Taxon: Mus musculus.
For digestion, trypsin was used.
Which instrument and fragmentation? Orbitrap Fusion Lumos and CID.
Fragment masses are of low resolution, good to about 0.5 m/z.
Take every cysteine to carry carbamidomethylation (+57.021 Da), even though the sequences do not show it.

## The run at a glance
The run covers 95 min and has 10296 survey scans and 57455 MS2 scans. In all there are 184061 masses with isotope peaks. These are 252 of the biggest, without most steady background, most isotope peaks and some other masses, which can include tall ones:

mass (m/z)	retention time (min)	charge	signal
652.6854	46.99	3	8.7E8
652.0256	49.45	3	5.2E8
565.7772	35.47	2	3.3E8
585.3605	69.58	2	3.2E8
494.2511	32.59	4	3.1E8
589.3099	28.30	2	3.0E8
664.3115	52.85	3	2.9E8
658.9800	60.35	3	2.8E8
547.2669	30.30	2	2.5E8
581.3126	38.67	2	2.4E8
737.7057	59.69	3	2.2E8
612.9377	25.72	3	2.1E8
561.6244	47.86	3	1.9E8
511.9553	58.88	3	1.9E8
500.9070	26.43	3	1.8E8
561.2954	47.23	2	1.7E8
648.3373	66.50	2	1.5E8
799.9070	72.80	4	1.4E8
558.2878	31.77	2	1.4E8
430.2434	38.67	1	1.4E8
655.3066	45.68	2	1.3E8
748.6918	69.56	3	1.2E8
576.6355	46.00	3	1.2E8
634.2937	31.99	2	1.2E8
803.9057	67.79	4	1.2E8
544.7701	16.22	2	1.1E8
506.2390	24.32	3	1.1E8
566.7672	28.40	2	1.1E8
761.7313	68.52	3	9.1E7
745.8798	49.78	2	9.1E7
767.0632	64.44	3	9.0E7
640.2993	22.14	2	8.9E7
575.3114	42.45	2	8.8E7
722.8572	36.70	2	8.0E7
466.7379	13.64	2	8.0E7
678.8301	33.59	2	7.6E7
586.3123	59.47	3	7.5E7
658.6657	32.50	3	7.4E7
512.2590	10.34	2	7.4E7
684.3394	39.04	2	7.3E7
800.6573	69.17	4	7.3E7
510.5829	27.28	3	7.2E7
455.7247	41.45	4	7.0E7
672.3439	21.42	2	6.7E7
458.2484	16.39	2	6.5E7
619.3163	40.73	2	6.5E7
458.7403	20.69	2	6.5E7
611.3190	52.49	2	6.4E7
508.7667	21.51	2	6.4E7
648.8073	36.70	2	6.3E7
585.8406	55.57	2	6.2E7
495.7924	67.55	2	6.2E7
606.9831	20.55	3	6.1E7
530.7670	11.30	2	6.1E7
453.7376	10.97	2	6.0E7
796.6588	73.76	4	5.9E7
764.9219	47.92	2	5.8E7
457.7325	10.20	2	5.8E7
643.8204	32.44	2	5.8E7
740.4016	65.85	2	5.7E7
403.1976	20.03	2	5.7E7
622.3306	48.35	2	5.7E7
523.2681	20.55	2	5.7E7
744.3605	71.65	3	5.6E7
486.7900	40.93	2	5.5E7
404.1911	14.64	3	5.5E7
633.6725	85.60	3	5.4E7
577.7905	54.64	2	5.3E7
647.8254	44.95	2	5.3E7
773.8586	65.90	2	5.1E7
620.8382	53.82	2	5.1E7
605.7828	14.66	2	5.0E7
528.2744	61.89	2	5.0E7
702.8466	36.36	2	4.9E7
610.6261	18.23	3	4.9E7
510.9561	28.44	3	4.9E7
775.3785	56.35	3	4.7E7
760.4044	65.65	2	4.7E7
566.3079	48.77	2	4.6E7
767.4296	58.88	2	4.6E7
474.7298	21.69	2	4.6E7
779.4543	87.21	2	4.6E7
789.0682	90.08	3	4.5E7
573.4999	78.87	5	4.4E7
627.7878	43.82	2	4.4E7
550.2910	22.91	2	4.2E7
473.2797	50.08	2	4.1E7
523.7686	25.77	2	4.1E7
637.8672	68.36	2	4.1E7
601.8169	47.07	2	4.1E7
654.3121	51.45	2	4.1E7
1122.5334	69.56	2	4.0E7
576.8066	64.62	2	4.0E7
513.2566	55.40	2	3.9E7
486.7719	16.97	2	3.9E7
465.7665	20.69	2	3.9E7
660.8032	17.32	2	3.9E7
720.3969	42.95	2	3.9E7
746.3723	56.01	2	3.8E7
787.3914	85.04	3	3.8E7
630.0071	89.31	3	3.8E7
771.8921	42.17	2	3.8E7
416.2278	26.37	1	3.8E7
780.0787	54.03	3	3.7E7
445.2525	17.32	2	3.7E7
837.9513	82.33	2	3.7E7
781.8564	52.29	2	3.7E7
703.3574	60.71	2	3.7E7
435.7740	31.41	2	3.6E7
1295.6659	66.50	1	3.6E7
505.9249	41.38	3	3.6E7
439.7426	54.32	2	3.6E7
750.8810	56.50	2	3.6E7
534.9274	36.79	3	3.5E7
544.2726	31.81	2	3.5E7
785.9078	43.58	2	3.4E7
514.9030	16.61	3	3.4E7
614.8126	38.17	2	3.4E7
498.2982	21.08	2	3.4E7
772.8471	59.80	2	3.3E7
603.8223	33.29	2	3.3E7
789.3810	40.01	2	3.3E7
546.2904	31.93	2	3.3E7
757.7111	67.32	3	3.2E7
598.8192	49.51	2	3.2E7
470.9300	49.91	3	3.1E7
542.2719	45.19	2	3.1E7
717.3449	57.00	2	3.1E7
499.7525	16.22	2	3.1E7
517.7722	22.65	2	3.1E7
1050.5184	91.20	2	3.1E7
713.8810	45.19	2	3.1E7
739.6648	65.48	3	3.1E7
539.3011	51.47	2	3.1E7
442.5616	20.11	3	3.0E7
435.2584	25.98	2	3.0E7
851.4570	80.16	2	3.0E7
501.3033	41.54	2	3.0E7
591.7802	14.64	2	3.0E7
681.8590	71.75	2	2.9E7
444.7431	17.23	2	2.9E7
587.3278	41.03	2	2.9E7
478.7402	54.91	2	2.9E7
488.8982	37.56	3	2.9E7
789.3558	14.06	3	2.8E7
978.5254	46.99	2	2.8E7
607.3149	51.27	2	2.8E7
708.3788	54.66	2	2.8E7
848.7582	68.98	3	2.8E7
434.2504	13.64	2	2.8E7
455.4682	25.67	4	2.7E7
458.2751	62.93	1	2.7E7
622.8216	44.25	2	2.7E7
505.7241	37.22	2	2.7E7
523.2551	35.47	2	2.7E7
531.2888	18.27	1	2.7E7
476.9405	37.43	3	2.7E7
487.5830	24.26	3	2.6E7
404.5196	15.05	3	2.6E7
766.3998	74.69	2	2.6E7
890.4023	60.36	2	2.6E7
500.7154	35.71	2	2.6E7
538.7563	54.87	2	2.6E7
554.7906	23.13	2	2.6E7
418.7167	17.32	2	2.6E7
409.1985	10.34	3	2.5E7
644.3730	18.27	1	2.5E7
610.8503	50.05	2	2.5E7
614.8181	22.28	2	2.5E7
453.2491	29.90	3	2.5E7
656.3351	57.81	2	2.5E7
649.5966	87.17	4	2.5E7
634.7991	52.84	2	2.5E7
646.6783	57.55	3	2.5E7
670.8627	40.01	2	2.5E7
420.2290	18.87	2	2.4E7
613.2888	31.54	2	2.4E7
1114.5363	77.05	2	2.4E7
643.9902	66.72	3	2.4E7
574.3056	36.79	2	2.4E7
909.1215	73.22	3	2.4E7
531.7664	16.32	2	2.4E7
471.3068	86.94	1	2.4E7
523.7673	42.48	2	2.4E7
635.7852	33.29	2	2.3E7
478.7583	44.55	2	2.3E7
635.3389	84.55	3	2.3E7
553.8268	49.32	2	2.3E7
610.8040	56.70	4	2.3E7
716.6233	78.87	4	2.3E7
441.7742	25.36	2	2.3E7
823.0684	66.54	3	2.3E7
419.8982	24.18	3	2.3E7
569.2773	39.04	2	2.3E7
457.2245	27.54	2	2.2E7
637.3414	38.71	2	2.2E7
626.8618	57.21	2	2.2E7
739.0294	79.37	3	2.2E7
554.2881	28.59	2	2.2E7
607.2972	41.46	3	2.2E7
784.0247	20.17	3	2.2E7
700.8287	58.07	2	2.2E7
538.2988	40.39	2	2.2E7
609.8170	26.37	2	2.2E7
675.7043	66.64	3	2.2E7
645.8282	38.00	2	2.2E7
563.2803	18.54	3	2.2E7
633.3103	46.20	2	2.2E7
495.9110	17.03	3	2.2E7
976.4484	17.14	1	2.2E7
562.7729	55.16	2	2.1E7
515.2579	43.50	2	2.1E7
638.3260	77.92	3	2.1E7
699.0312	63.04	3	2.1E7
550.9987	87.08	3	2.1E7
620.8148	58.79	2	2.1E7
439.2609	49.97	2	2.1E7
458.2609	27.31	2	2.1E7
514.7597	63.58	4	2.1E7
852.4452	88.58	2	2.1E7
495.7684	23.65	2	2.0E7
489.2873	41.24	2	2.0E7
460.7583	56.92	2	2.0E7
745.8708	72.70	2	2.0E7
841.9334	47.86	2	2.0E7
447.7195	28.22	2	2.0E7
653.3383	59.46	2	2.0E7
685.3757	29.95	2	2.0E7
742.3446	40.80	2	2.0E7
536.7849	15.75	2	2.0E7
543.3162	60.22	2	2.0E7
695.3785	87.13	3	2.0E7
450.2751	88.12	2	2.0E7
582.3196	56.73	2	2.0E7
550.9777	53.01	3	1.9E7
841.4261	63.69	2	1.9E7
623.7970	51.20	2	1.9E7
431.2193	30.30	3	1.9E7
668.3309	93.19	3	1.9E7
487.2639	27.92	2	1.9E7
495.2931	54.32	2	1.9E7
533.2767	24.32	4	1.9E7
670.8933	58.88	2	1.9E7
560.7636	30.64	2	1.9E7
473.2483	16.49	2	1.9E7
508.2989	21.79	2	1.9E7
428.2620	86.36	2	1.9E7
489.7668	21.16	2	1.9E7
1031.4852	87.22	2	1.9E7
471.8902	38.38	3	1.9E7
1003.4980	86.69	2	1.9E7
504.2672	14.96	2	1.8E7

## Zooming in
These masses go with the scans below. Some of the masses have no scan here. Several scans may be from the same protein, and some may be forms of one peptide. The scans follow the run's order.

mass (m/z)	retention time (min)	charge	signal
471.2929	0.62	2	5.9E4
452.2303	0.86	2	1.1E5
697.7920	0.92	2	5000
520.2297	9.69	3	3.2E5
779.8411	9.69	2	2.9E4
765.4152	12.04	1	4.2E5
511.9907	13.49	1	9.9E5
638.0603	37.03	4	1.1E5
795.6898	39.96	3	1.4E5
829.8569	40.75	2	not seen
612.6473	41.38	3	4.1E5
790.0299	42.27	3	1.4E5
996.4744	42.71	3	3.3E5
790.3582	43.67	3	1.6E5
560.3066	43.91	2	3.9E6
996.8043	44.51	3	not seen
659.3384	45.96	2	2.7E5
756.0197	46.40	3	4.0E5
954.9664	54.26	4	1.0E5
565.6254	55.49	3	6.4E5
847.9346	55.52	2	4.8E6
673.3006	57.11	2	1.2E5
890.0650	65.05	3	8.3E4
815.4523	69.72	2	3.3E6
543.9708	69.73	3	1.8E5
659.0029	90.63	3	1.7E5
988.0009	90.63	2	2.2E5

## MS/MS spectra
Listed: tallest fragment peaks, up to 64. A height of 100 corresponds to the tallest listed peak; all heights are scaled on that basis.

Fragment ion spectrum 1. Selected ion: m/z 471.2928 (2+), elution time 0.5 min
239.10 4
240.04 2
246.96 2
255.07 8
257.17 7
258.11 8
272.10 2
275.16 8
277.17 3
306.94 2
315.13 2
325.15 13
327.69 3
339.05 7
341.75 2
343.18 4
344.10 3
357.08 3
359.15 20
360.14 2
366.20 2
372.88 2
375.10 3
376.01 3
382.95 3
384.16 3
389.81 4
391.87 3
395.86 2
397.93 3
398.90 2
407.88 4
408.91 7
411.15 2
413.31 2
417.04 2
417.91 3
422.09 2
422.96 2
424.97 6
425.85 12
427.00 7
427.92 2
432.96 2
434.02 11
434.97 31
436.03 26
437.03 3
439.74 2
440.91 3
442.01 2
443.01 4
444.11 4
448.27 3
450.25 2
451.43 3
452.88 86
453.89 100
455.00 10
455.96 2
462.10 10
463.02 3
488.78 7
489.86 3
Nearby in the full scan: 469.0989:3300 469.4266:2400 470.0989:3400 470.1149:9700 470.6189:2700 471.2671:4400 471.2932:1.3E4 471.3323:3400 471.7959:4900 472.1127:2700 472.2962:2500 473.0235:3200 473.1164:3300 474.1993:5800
Proposed sequence: EKPVLSIR
Posterior probability: 0.85
Source protein: Chromatin assembly factor 1 subunit B (Chaf1b, Q9D0N7)
Identified fragments: 258.11 -> b2, 462.10 -> precursor-H2O 2+

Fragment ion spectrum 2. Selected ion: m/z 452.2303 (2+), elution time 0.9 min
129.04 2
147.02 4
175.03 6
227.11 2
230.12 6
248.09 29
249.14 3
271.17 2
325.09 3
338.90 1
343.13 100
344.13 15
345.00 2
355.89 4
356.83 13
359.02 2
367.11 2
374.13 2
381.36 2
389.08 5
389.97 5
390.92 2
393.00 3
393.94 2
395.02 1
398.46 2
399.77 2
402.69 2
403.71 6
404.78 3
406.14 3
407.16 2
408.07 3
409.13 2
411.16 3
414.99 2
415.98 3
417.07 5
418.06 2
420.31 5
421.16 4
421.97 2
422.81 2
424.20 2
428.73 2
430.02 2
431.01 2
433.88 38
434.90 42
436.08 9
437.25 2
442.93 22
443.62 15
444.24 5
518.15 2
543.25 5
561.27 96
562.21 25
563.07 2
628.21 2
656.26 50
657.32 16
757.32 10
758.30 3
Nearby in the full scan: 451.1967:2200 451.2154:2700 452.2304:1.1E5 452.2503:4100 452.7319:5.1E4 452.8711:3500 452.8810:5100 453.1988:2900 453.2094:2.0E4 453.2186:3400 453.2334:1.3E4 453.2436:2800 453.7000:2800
Proposed sequence: RADPSETK
Posterior probability: 0.99
Source protein: Smoothelin (Smtn, Q921U8)
Identified fragments: 147.02 -> y1, 248.09 -> y2, 561.27 -> y5, 343.13 -> b3, 656.26 -> b6, 757.32 -> b7, 230.12 -> y2-H2O, 543.25 -> y5-H2O, 325.09 -> b3-H2O, 442.93 -> precursor-H2O 2+, 562.21 -> y5 13C, 657.32 -> b6 13C, 758.30 -> b7 13C

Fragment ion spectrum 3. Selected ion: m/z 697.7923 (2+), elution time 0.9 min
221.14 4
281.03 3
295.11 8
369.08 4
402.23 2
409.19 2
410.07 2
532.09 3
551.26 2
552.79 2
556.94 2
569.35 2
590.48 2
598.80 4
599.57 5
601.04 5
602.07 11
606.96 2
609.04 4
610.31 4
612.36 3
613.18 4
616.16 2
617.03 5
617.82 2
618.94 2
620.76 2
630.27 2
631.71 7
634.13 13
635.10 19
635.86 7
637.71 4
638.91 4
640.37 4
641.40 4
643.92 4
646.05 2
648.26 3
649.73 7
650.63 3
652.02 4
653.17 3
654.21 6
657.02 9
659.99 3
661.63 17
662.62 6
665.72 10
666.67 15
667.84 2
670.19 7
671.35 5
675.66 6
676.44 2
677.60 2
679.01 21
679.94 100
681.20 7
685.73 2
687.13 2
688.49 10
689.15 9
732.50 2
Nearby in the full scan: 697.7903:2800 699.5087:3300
Proposed sequence: SSDNQNGGGNTESK
Posterior probability: 0.90
Source protein: ATP-dependent RNA helicase DDX3Y (Ddx3y, Q62095)
Identified fragments: 635.10 -> y6

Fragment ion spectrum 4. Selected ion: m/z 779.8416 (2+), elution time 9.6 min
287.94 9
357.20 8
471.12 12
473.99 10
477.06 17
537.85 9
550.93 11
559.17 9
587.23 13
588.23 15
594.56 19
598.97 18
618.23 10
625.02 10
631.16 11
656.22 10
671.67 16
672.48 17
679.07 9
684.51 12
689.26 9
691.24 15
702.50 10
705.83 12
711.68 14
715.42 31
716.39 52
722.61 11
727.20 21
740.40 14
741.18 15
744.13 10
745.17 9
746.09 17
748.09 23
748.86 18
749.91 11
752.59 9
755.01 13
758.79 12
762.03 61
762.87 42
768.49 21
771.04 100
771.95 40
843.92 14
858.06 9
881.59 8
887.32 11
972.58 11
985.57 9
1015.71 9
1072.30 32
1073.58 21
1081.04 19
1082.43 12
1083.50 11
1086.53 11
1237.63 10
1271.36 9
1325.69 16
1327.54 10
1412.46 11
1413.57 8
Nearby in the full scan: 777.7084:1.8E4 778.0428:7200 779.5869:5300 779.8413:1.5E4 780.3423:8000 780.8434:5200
Proposed sequence: MEEEVPGFYGESGK
Posterior probability: 0.90
Source protein: RCC1 and BTB domain-containing protein 2 (Rcbtb2, Q99LJ7)
Identified fragments: 477.06 -> y5, 471.12 -> y9 2+, 618.23 -> b5, 715.42 -> b6, 1082.43 -> b9, 1412.46 -> b13, 771.04 -> precursor-H2O 2+, 1413.57 -> b13 13C

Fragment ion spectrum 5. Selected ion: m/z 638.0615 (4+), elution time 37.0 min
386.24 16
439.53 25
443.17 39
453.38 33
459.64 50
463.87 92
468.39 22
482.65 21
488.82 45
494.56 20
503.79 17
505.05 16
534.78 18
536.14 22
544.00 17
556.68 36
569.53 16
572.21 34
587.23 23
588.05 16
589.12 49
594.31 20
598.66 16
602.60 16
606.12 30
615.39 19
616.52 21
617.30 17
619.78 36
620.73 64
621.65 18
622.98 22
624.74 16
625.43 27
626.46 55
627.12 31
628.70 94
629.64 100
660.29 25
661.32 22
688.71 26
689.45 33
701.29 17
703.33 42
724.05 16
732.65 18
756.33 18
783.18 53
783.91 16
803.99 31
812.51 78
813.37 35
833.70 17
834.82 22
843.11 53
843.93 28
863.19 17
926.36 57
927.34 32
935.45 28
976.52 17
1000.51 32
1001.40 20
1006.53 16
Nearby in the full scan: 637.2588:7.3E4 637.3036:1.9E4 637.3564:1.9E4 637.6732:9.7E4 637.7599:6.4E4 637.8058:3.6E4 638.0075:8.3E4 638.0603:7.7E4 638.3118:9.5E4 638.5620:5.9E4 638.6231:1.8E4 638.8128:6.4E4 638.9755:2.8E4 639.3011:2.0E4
Proposed sequence: QRELAHSLAELQSCPQEEGPGGR
Posterior probability: 0.99
Source protein: Smoothelin (Smtn, Q921U8)
Identified fragments: 386.24 -> y4, 443.17 -> y5, 572.21 -> y6, 701.29 -> y7, 926.36 -> y9, 587.23 -> y11 2+, 976.52 -> y18 2+, 935.45 -> b8, 468.39 -> b8 2+, 1006.53 -> b9, 503.79 -> b9 2+, 624.74 -> b11 2+, 732.65 -> b13 2+, 488.82 -> b13 3+, 812.51 -> b14 2+, 927.34 -> y9 13C

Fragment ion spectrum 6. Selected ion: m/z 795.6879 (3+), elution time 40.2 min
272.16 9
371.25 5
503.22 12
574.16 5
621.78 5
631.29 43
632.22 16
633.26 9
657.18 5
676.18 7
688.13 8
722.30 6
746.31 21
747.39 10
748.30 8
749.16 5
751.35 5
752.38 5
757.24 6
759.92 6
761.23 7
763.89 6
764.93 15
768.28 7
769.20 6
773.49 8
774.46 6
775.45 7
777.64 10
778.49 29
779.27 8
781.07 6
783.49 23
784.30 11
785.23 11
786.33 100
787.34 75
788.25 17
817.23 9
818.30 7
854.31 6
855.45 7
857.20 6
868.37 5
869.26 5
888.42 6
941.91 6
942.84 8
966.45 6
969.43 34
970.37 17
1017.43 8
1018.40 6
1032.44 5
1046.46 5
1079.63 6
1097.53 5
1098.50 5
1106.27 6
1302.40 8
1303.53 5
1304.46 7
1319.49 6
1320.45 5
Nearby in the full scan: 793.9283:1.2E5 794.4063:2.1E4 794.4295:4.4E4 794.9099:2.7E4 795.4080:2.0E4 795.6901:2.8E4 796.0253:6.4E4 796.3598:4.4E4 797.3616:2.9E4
Proposed sequence: M(+15.99)EPDPAEPPSTTVEAAN(+0.98)GAEQAR
Posterior probability: 0.75
Not ruled out: MEP(+15.99)DPAEPPSTTVEAAN(+0.98)GAEQAR, 0.05; MEPDP(+15.99)AEPPSTTVEAAN(+0.98)GAEQAR, 0.05
Source protein: Smoothelin (Smtn, Q921U8)
Identified fragments (first sequence): 503.22 -> y4, 631.29 -> y6, 746.31 -> y7, 817.23 -> y8, 888.42 -> y9, 1017.43 -> y10, 657.18 -> b6, 786.33 -> b7, 941.91 -> b19 2+, 768.28 -> b7-H2O, 632.22 -> y6 13C, 747.39 -> y7 13C, 1018.40 -> y10 13C

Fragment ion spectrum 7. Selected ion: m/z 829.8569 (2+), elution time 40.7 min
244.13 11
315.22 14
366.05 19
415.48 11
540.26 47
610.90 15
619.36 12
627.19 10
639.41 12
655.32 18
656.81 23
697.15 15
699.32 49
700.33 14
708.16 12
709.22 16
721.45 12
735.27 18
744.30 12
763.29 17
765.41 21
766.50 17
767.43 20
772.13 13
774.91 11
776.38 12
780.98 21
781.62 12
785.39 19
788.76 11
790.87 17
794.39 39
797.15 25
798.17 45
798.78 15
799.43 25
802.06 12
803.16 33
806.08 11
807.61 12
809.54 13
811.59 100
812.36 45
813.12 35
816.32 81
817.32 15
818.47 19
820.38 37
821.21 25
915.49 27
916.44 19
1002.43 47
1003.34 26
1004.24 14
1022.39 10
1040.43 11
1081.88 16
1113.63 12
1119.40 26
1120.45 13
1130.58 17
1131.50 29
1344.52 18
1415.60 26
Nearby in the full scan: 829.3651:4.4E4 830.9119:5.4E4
Proposed sequence: unknown

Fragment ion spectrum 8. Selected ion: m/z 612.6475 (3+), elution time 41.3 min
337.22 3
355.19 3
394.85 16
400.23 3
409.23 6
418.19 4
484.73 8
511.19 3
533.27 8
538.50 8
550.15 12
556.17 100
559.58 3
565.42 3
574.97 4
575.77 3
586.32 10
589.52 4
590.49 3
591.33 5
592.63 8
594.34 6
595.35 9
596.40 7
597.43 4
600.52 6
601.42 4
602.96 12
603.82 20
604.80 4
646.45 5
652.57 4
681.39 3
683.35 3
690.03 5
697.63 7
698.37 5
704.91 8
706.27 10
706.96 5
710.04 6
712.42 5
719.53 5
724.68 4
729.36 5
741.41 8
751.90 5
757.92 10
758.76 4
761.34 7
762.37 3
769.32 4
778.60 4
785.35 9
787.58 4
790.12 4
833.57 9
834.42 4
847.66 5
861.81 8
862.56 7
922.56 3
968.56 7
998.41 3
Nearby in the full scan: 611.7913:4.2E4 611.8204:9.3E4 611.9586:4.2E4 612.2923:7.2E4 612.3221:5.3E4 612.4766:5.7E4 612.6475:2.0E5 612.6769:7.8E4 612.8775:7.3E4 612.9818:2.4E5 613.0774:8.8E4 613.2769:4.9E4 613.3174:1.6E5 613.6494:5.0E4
Proposed sequence: LGPSSPAHSGALDLDGVSR
Posterior probability: 0.99
Source protein: SH3 and PX domain-containing protein 2B (Sh3pxd2b, A2AAY5)
Identified fragments: 533.27 -> y5, 646.45 -> y6, 761.34 -> y7, 785.35 -> y16 2+, 833.57 -> y17 2+, 556.17 -> y17 3+, 355.19 -> b4, 550.15 -> y17-H2O 3+, 762.37 -> y7 13C

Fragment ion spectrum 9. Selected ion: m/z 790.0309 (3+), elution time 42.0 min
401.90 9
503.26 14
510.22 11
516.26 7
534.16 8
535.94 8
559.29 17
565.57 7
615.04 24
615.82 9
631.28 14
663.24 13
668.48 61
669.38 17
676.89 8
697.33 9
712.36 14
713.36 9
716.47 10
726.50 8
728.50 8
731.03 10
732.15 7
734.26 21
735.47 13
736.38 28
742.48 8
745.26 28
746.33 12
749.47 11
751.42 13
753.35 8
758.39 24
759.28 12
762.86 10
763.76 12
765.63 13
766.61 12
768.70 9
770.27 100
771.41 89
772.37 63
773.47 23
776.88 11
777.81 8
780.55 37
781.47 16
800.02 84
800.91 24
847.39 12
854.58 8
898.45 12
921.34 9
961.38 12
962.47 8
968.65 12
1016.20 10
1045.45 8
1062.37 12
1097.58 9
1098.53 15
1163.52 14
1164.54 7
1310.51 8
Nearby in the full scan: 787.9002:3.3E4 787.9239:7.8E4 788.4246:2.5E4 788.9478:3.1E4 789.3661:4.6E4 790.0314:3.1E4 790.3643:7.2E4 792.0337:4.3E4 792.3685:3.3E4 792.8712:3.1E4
Proposed sequence: MEPDPAEPPSTTVEAANGAEQAR
Posterior probability: 0.90
Source protein: Smoothelin (Smtn, Q921U8)
Identified fragments: 503.26 -> y4, 631.28 -> y6, 745.26 -> y7, 751.42 -> y15 2+, 800.02 -> y16 2+, 770.27 -> b7, 676.89 -> b13 2+, 776.88 -> b15 2+, 1097.58 -> b22 2+, 742.48 -> y15-H2O 2+, 746.33 -> y7 13C

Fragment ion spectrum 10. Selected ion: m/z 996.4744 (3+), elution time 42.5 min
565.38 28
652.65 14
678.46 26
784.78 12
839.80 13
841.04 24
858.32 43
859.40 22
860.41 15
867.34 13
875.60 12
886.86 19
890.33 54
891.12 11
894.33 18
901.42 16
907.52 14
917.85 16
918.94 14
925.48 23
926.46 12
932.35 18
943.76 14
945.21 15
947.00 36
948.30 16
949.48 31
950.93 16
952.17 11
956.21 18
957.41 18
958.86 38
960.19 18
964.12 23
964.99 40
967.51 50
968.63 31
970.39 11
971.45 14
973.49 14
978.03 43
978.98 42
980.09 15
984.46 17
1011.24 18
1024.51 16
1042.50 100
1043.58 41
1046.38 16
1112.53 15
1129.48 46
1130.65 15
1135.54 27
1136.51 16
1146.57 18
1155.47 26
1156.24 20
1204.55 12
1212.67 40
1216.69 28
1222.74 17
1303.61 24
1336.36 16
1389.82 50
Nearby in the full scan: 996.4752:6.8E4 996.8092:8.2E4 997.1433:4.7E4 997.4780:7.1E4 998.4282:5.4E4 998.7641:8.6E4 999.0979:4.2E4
Proposed sequence: LPGPSLISTTPASSSSSNSSSPSPSDTSSHK
Posterior probability: 0.90
Source protein: Smoothelin (Smtn, Q921U8)
Identified fragments: 858.32 -> y8, 1042.50 -> y10, 1129.48 -> y11, 1216.69 -> y12, 1303.61 -> y13, 839.80 -> y17 2+, 1011.24 -> y21 2+, 1155.47 -> y24 2+, 958.86 -> y30 3+, 565.38 -> b6, 678.46 -> b7, 967.51 -> b10, 1222.74 -> b13, 973.49 -> b21 2+, 1024.51 -> y10-H2O, 859.40 -> y8 13C, 968.63 -> b10 13C, 1043.58 -> y10 13C, 1130.65 -> y11 13C

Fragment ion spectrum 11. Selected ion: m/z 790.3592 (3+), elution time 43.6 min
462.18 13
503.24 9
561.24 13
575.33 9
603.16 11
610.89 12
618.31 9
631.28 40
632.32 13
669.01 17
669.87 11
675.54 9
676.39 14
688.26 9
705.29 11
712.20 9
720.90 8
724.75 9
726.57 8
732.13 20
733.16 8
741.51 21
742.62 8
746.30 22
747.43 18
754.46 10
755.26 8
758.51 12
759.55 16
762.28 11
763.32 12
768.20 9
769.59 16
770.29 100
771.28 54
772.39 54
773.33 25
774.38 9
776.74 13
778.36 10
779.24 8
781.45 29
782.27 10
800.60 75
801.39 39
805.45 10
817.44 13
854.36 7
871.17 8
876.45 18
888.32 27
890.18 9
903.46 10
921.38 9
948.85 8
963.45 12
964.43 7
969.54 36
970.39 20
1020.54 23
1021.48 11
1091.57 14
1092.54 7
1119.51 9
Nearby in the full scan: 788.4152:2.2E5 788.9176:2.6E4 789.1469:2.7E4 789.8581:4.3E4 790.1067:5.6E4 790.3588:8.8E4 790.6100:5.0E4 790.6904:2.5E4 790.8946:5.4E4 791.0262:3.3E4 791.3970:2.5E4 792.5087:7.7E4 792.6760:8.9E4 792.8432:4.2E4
Against scan 9, the neutral mass is about 0.98 Da heavier. Recurring here: that scan's b7, b15 2+, y4 and y6.
Proposed sequence: MEPDPAEPPSTTVEAAN(+0.98)GAEQAR
Posterior probability: 0.85
Not ruled out: MEPDPAEPPSTTVEAANGAEQ(+0.98)AR, 0.05
Source protein: Smoothelin (Smtn, Q921U8)
Identified fragments (first sequence): 503.24 -> y4, 631.28 -> y6, 746.30 -> y7, 817.44 -> y8, 888.32 -> y9, 800.60 -> y16 2+, 948.85 -> y19 2+, 1119.51 -> y22 2+, 770.29 -> b7, 741.51 -> b14 2+, 776.74 -> b15 2+, 632.32 -> y6 13C, 771.28 -> b7 13C

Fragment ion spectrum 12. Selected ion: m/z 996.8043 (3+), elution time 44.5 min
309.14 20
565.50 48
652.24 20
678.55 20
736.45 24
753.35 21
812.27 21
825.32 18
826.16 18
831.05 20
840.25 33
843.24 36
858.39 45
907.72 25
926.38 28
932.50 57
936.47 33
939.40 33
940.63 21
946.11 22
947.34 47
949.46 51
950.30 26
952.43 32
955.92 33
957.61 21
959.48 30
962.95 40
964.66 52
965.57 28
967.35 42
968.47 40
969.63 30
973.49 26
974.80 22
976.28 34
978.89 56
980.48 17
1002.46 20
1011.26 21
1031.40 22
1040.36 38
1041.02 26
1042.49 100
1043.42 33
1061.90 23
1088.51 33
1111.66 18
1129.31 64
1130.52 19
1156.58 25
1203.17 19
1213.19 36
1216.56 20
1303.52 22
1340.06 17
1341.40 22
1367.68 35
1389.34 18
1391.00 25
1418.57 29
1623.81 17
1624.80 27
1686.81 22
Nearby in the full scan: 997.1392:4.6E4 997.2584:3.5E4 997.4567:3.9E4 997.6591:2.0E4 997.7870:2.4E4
Compared with scan 10, the neutral mass is about 0.99 Da heavier. Recurring here: scan 10's b10, y8, y10, y11, y12, y13, y17 2+ and y21 2+.
Proposed sequence: LPGPSLISTTPASSSSSN(+0.98)SSSPSPSDTSSHK
Posterior probability: 0.90
Source protein: Smoothelin (Smtn, Q921U8)
Identified fragments: 858.39 -> y8, 1042.49 -> y10, 1129.31 -> y11, 1216.56 -> y12, 1303.52 -> y13, 652.24 -> y13 2+, 1418.57 -> y14, 753.35 -> y15 2+, 840.25 -> y17 2+, 962.95 -> y20 2+, 1011.26 -> y21 2+, 1061.90 -> y22 2+, 959.48 -> y30 3+, 678.55 -> b7, 967.35 -> b10, 843.24 -> b18 2+, 1002.46 -> y21-H2O 2+, 949.46 -> b10-H2O, 565.50 -> b6 or y11 2+, 950.30 -> b10-H2O 13C, 1043.42 -> y10 13C

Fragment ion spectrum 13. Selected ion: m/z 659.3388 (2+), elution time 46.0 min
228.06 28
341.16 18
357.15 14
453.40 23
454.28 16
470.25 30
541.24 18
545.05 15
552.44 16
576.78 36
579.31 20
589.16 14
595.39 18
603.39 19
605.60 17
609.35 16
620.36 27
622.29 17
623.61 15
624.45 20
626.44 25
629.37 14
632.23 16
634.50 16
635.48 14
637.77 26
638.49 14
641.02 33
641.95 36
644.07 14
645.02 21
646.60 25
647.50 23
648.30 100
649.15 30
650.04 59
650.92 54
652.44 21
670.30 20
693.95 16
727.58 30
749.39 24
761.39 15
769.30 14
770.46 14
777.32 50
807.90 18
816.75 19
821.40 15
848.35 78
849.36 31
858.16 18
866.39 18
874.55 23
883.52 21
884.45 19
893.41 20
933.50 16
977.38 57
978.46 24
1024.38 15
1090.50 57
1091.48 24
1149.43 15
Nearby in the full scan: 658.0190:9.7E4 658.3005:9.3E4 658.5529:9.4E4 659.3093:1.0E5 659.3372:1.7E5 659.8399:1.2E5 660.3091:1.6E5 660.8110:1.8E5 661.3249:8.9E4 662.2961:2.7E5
Proposed sequence: INLEAEPQEFK
Posterior probability: 0.99
Source protein: PDZ and LIM domain protein 3 (Pdlim3, O70209)
Identified fragments: 648.30 -> y5, 777.32 -> y6, 848.35 -> y7, 977.38 -> y8, 1090.50 -> y9, 228.06 -> b2, 341.16 -> b3, 470.25 -> b4, 541.24 -> b5, 670.30 -> b6, 1024.38 -> b9, 749.39 -> b7-H2O, 650.04 -> precursor-H2O 2+, 649.15 -> y5 13C, 849.36 -> y7 13C, 978.46 -> y8 13C, 1091.48 -> y9 13C

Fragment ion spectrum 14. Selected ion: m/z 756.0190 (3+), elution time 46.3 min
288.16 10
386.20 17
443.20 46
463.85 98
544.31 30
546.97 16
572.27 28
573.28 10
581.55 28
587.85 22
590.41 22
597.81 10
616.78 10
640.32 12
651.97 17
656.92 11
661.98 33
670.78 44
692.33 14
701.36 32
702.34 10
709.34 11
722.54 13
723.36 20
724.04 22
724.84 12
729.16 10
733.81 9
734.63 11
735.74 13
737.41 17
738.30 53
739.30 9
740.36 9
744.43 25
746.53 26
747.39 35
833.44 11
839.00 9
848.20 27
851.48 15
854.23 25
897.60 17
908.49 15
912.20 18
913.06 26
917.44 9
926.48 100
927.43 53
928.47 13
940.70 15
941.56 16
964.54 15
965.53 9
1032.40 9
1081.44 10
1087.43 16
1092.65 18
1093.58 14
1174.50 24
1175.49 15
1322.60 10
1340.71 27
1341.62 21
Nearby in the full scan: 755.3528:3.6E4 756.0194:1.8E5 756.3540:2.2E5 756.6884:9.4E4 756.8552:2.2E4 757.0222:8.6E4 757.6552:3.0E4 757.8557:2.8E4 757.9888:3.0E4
Relative to scan 5, this peptide measures about 283.18 Da lighter. Recurring here: scan 5's y4, y5, y6 and y7. Shifted by that mass, divided by the ion's charge: that scan's b14 2+ to 670.78 (b12 2+ here).
Proposed sequence: ELAHSLAELQSCPQ(+0.98)EEGPGGR
Posterior probability: 0.90
Source protein: Smoothelin (Smtn, Q921U8)
Identified fragments: 386.20 -> y4, 443.20 -> y5, 572.27 -> y6, 701.36 -> y7, 927.43 -> y9, 1087.43 -> y10, 544.31 -> y10 2+, 1174.50 -> y11, 587.85 -> y11 2+, 908.49 -> y17 2+, 722.54 -> b7, 851.48 -> b8, 964.54 -> b9, 1092.65 -> b10, 546.97 -> b10 2+, 590.41 -> b11 2+, 670.78 -> b12 2+, 848.20 -> b15 2+, 833.44 -> b8-H2O, 581.55 -> b11-H2O 2+, 839.00 -> b15-H2O 2+, 651.97 -> y12 2+ or y18 3+, 573.28 -> y6 13C, 702.34 -> y7 13C, 928.47 -> y9 13C, 965.53 -> b9 13C, 1093.58 -> b10 13C, 1175.49 -> y11 13C

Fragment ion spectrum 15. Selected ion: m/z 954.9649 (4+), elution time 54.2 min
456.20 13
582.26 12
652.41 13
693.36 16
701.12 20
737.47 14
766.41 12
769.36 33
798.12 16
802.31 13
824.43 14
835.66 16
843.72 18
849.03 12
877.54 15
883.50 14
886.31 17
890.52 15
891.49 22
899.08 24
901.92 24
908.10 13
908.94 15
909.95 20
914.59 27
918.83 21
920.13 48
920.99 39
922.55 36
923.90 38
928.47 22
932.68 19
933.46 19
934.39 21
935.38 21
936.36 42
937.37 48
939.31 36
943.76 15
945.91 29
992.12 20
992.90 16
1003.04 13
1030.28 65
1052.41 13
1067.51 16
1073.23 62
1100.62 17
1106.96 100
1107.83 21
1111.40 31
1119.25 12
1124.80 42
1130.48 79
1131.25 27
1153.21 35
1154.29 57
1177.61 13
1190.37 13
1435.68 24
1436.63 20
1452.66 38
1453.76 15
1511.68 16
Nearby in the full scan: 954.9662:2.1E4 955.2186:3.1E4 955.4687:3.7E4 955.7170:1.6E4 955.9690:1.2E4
Proposed sequence: LGDAAATENNTGPEAVGPSRPLPEAPHGAVDSGM(+15.99)LWSK with an M+1 precursor
Posterior probability: 0.90
Source protein: SH3 and PX domain-containing protein 2B (Sh3pxd2b, A2AAY5)
Identified fragments: 737.47 -> y6, 824.43 -> y7, 939.31 -> y8, 652.41 -> y12 2+, 1124.80 -> y21 2+, 1153.21 -> y22 2+, 769.36 -> y22 3+, 802.31 -> y23 3+, 920.13 -> y27 3+, 1030.28 -> y30 3+, 1073.23 -> y31 3+, 1106.96 -> y32 3+, 1130.48 -> y33 3+, 1154.29 -> y34 3+, 1511.68 -> b16, 582.26 -> b7-H2O

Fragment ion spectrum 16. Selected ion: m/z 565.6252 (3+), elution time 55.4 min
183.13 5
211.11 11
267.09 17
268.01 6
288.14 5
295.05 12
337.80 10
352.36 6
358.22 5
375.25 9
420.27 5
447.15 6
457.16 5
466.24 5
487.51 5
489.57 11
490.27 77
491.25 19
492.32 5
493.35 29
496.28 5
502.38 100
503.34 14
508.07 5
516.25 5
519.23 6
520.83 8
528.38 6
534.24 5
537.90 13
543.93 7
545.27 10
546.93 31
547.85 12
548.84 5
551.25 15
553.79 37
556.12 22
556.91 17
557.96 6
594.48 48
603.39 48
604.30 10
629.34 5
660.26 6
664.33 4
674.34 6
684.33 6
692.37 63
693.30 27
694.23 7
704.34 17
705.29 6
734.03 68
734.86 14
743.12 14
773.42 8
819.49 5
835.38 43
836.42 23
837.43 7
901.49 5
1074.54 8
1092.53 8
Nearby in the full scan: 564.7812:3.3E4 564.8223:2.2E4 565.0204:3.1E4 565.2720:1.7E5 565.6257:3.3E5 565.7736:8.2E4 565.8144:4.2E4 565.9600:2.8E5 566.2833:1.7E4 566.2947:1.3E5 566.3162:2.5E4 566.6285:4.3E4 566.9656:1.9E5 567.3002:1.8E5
Proposed sequence: PLPGPTEPSDTLDSIR
Posterior probability: 0.99
Source protein: Smoothelin (Smtn, Q921U8)
Identified fragments: 288.14 -> y2, 375.25 -> y3, 490.27 -> y4, 603.39 -> y5, 819.49 -> y7, 502.38 -> y9 2+, 743.12 -> y14 2+, 211.11 -> b2, 692.37 -> b7, 496.28 -> b10 2+, 1092.53 -> b11, 546.93 -> b11 2+, 358.22 -> y3-NH3, 493.35 -> y9-H2O 2+, 734.03 -> y14-H2O 2+, 545.27 -> b6-H2O, 674.34 -> b7-H2O, 1074.54 -> b11-H2O, 537.90 -> b11-H2O 2+, 594.48 -> b12-H2O 2+, 664.33 -> a7, 704.34 -> y6 or b14 2+, 491.25 -> y4 13C, 604.30 -> y5 13C, 693.30 -> b7 13C

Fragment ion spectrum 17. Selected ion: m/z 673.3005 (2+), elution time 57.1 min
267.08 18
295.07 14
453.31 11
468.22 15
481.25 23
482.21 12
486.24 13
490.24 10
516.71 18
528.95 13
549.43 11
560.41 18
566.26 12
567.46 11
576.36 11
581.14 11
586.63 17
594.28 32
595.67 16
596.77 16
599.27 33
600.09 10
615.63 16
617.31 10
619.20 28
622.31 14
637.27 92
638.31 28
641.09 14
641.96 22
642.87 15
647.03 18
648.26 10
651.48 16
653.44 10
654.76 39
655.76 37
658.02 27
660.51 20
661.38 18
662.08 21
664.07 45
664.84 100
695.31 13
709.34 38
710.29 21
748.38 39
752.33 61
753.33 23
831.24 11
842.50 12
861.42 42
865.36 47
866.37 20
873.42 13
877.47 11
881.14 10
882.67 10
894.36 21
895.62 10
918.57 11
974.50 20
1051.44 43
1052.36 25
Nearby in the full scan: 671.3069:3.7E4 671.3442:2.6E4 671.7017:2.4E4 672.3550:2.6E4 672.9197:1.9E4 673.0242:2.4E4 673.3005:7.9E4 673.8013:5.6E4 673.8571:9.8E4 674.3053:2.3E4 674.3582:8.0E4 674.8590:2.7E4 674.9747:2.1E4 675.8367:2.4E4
Proposed sequence: FFGEIDPSM(+15.99)MR
Posterior probability: 0.55
Not ruled out: FFGEIDPSMM(+15.99)R, 0.45
Source protein: Voltage-dependent calcium channel subunit alpha-2/delta-1 (Cacna2d1, O08532)
Identified fragments (first sequence): 637.27 -> y5, 752.33 -> y6, 865.36 -> y7, 1051.44 -> y9, 295.07 -> b2, 481.25 -> b4, 594.28 -> b5, 709.34 -> b6, 576.36 -> b5-H2O, 267.08 -> a2, 453.31 -> y3 or a4, 664.07 -> precursor-H2O 2+, 638.31 -> y5 13C, 710.29 -> b6 13C, 753.33 -> y6 13C, 866.37 -> y7 13C, 1052.36 -> y9 13C

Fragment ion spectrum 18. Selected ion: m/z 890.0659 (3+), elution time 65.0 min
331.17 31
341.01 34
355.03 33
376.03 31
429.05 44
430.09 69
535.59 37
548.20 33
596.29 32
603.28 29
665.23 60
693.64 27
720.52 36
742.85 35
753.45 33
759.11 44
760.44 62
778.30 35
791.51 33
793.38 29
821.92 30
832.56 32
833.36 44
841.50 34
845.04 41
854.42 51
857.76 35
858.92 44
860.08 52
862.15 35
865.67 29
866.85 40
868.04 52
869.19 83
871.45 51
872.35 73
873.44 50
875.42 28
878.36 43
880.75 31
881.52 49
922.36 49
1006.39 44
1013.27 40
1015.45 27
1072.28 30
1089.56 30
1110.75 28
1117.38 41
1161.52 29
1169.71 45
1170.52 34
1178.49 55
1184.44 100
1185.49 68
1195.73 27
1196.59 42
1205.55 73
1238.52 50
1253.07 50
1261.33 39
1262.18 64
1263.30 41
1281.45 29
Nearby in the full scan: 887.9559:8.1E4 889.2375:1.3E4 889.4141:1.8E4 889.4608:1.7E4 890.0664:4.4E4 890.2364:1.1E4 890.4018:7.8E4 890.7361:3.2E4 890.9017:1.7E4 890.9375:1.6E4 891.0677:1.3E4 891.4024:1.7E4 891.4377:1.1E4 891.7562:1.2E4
Proposed sequence: GHGALNDLTFTEEVDM(+15.99)EEM(+15.99)DAALK
Posterior probability: 0.90
Source protein: Inter-alpha-trypsin inhibitor heavy chain H3 (Itih3, Q61704)
Identified fragments: 331.17 -> y3, 793.38 -> y7, 922.36 -> y8, 1184.44 -> y10, 821.92 -> y14 2+, 1117.38 -> y19 2+, 665.23 -> b7, 778.30 -> b8, 693.64 -> b13 2+, 742.85 -> b14 2+, 1169.71 -> b21 2+, 1185.49 -> y10 13C

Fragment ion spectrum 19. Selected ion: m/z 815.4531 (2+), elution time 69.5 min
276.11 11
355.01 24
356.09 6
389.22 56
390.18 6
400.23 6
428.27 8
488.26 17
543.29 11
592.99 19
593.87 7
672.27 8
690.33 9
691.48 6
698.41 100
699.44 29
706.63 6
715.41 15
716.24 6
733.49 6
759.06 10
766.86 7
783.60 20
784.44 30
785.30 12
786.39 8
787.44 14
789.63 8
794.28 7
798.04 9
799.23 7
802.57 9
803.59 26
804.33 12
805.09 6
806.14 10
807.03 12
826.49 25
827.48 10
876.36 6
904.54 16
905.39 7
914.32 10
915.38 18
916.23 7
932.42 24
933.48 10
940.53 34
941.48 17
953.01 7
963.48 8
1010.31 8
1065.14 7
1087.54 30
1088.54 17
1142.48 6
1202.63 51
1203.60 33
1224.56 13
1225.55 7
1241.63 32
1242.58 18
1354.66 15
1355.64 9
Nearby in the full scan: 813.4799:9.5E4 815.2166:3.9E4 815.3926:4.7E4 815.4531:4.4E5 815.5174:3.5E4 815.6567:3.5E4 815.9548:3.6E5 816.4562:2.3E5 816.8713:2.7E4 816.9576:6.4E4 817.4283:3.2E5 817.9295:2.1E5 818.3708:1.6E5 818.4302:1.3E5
Proposed sequence: LSGGIDFNQPLVITR
Posterior probability: 0.99
Source protein: PDZ and LIM domain protein 3 (Pdlim3, O70209)
Identified fragments: 276.11 -> y2, 389.22 -> y3, 488.26 -> y4, 698.41 -> y6, 826.49 -> y7, 940.53 -> y8, 1087.54 -> y9, 1202.63 -> y10, 715.41 -> y13 2+, 759.06 -> y14 2+, 428.27 -> b5, 543.29 -> b6, 690.33 -> b7, 804.33 -> b8, 932.42 -> b9, 1142.48 -> b11, 1241.63 -> b12, 1354.66 -> b13, 592.99 -> y10-H2O 2+, 672.27 -> b7-H2O, 914.32 -> b9-H2O, 915.38 -> b9-NH3, 1224.56 -> b12-NH3, 400.23 -> a5, 390.18 -> y3 13C, 699.44 -> y6 13C, 827.48 -> y7 13C, 916.23 -> b9-NH3 13C, 933.48 -> b9 13C, 941.48 -> y8 13C, 1088.54 -> y9 13C, 1203.60 -> y10 13C, 1225.55 -> b12-NH3 13C, 1242.58 -> b12 13C, 1355.64 -> b13 13C

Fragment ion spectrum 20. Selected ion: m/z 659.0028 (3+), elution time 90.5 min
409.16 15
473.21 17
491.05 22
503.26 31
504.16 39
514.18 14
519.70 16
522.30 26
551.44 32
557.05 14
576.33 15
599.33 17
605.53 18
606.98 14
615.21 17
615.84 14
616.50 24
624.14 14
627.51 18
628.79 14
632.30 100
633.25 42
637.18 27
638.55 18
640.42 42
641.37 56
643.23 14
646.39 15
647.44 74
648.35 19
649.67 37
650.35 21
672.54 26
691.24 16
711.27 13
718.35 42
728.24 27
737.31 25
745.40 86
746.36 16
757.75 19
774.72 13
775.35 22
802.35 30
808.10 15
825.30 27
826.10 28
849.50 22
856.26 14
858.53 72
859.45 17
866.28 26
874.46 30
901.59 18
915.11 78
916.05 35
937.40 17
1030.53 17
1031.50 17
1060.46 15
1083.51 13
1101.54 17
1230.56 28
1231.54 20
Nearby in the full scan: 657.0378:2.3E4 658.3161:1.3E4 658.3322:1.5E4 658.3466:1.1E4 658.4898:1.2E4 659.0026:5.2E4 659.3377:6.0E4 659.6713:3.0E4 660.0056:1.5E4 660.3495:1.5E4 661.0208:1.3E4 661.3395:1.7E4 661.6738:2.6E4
Proposed sequence: EPVTLDFLDAELENEIK
Posterior probability: 0.99
Source protein: Voltage-dependent calcium channel subunit alpha-2/delta-1 (Cacna2d1, O08532)
Identified fragments: 503.26 -> y4, 632.30 -> y5, 745.40 -> y6, 874.46 -> y7, 473.21 -> y8 2+, 1060.46 -> y9, 718.35 -> y12 2+, 775.35 -> y13 2+, 825.30 -> y14 2+, 802.35 -> b7, 1030.53 -> b9, 1101.54 -> b10, 551.44 -> b10 2+, 1230.56 -> b11, 615.84 -> b11 2+, 672.54 -> b12 2+, 737.31 -> b13 2+, 858.53 -> b15 2+, 915.11 -> b16 2+, 409.16 -> b4-H2O, 1083.51 -> b10-H2O, 849.50 -> b15-H2O 2+, 633.25 -> y5 13C, 746.36 -> y6 13C, 1231.54 -> b11 13C

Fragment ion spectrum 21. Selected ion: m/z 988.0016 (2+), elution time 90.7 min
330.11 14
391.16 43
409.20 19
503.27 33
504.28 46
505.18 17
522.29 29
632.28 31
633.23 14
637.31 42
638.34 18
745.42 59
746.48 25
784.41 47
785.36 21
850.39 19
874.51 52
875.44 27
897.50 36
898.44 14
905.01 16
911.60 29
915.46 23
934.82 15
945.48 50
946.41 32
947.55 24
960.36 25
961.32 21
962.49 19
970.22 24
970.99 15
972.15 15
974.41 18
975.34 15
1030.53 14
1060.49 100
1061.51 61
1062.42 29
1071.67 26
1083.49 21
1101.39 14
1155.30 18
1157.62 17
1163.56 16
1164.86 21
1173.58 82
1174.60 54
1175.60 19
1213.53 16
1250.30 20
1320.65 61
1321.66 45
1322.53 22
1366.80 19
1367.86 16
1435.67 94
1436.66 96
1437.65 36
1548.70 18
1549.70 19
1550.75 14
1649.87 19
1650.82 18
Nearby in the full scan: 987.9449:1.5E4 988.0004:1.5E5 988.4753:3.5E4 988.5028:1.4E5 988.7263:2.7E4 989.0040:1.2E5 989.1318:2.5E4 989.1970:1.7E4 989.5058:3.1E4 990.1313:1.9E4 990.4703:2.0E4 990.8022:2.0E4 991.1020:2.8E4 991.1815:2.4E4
Same neutral mass as scan 20, at another charge and at about the same time. Shared peaks include that scan's b9, b10, y4, y5, y6, y7 and y9.
Proposed sequence: EPVTLDFLDAELENEIK
Posterior probability: 0.99
Source protein: Voltage-dependent calcium channel subunit alpha-2/delta-1 (Cacna2d1, O08532)
Identified fragments: 503.27 -> y4, 632.28 -> y5, 745.42 -> y6, 874.51 -> y7, 945.48 -> y8, 1060.49 -> y9, 1173.58 -> y10, 1320.65 -> y11, 1435.67 -> y12, 1548.70 -> y13, 1649.87 -> y14, 915.46 -> b8, 1030.53 -> b9, 1101.39 -> b10, 409.20 -> b4-H2O, 522.29 -> b5-H2O, 637.31 -> b6-H2O, 784.41 -> b7-H2O, 897.50 -> b8-H2O, 1083.49 -> b10-H2O, 633.23 -> y5 13C, 638.34 -> b6-H2O 13C, 746.48 -> y6 13C, 785.36 -> b7-H2O 13C, 875.44 -> y7 13C, 898.44 -> b8-H2O 13C, 946.41 -> y8 13C, 1061.51 -> y9 13C, 1174.60 -> y10 13C, 1321.66 -> y11 13C, 1436.66 -> y12 13C, 1549.70 -> y13 13C, 1650.82 -> y14 13C

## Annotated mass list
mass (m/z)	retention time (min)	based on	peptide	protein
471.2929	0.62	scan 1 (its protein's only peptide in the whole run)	EKPVLSIR	Chaf1b (rests on one peptide)
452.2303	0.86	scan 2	RADPSETK	Smtn
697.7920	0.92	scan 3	SSDNQNGGGNTESK	Ddx3y
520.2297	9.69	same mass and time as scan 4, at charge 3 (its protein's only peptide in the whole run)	MEEEVPGFYGESGK	Rcbtb2 (rests on one peptide)
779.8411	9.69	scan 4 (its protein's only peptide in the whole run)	MEEEVPGFYGESGK	Rcbtb2 (rests on one peptide)
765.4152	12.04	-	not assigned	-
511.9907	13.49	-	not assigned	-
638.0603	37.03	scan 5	QRELAHSLAELQSCPQEEGPGGR	Smtn
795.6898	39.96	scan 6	M(+15.99)EPDPAEPPSTTVEAAN(+0.98)GAEQAR (site uncertain)	Smtn
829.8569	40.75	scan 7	not assigned	-
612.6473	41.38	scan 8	LGPSSPAHSGALDLDGVSR	Sh3pxd2b
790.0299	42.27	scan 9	MEPDPAEPPSTTVEAANGAEQAR	Smtn
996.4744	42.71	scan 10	LPGPSLISTTPASSSSSNSSSPSPSDTSSHK	Smtn
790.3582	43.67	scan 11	MEPDPAEPPSTTVEAAN(+0.98)GAEQAR (site uncertain)	Smtn
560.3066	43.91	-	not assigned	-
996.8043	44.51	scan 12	LPGPSLISTTPASSSSSN(+0.98)SSSPSPSDTSSHK	Smtn
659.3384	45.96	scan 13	INLEAEPQEFK	Pdlim3
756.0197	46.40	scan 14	ELAHSLAELQSCPQ(+0.98)EEGPGGR	Smtn
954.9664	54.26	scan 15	LGDAAATENNTGPEAVGPSRPLPEAPHGAVDSGM(+15.99)LWSK with an M+1 precursor	Sh3pxd2b
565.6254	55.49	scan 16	PLPGPTEPSDTLDSIR	Smtn
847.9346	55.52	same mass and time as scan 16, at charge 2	PLPGPTEPSDTLDSIR	Smtn
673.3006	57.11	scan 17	FFGEIDPSM(+15.99)MR (site uncertain)	Cacna2d1
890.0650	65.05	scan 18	GHGALNDLTFTEEVDM(+15.99)EEM(+15.99)DAALK	Itih3
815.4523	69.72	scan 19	LSGGIDFNQPLVITR	Pdlim3
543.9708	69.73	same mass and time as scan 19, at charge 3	LSGGIDFNQPLVITR	Pdlim3
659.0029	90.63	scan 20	EPVTLDFLDAELENEIK	Cacna2d1
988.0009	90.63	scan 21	EPVTLDFLDAELENEIK	Cacna2d1

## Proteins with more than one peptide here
- Scans 2, 5, 6, 9, 10, 11, 12, 14 and 16: 6 peptides of Smoothelin (Smtn, Q921U8). These scans cover residues 265-280, 287-294, 363-393, 395-417 and 543-565 of its 923 residues.
- Scans 8 and 15: 2 peptides of SH3 and PX domain-containing protein 2B (Sh3pxd2b, A2AAY5). These scans cover residues 287-305 and 449-486 of its 908 residues.
- Scans 13 and 19: 2 peptides of PDZ and LIM domain protein 3 (Pdlim3, O70209). These scans cover residues 17-31 and 103-113 of its 316 residues.
- Scans 17, 20 and 21: 2 peptides of Voltage-dependent calcium channel subunit alpha-2/delta-1 (Cacna2d1, O08532). These scans cover residues 555-571 and 874-884 of its 1103 residues.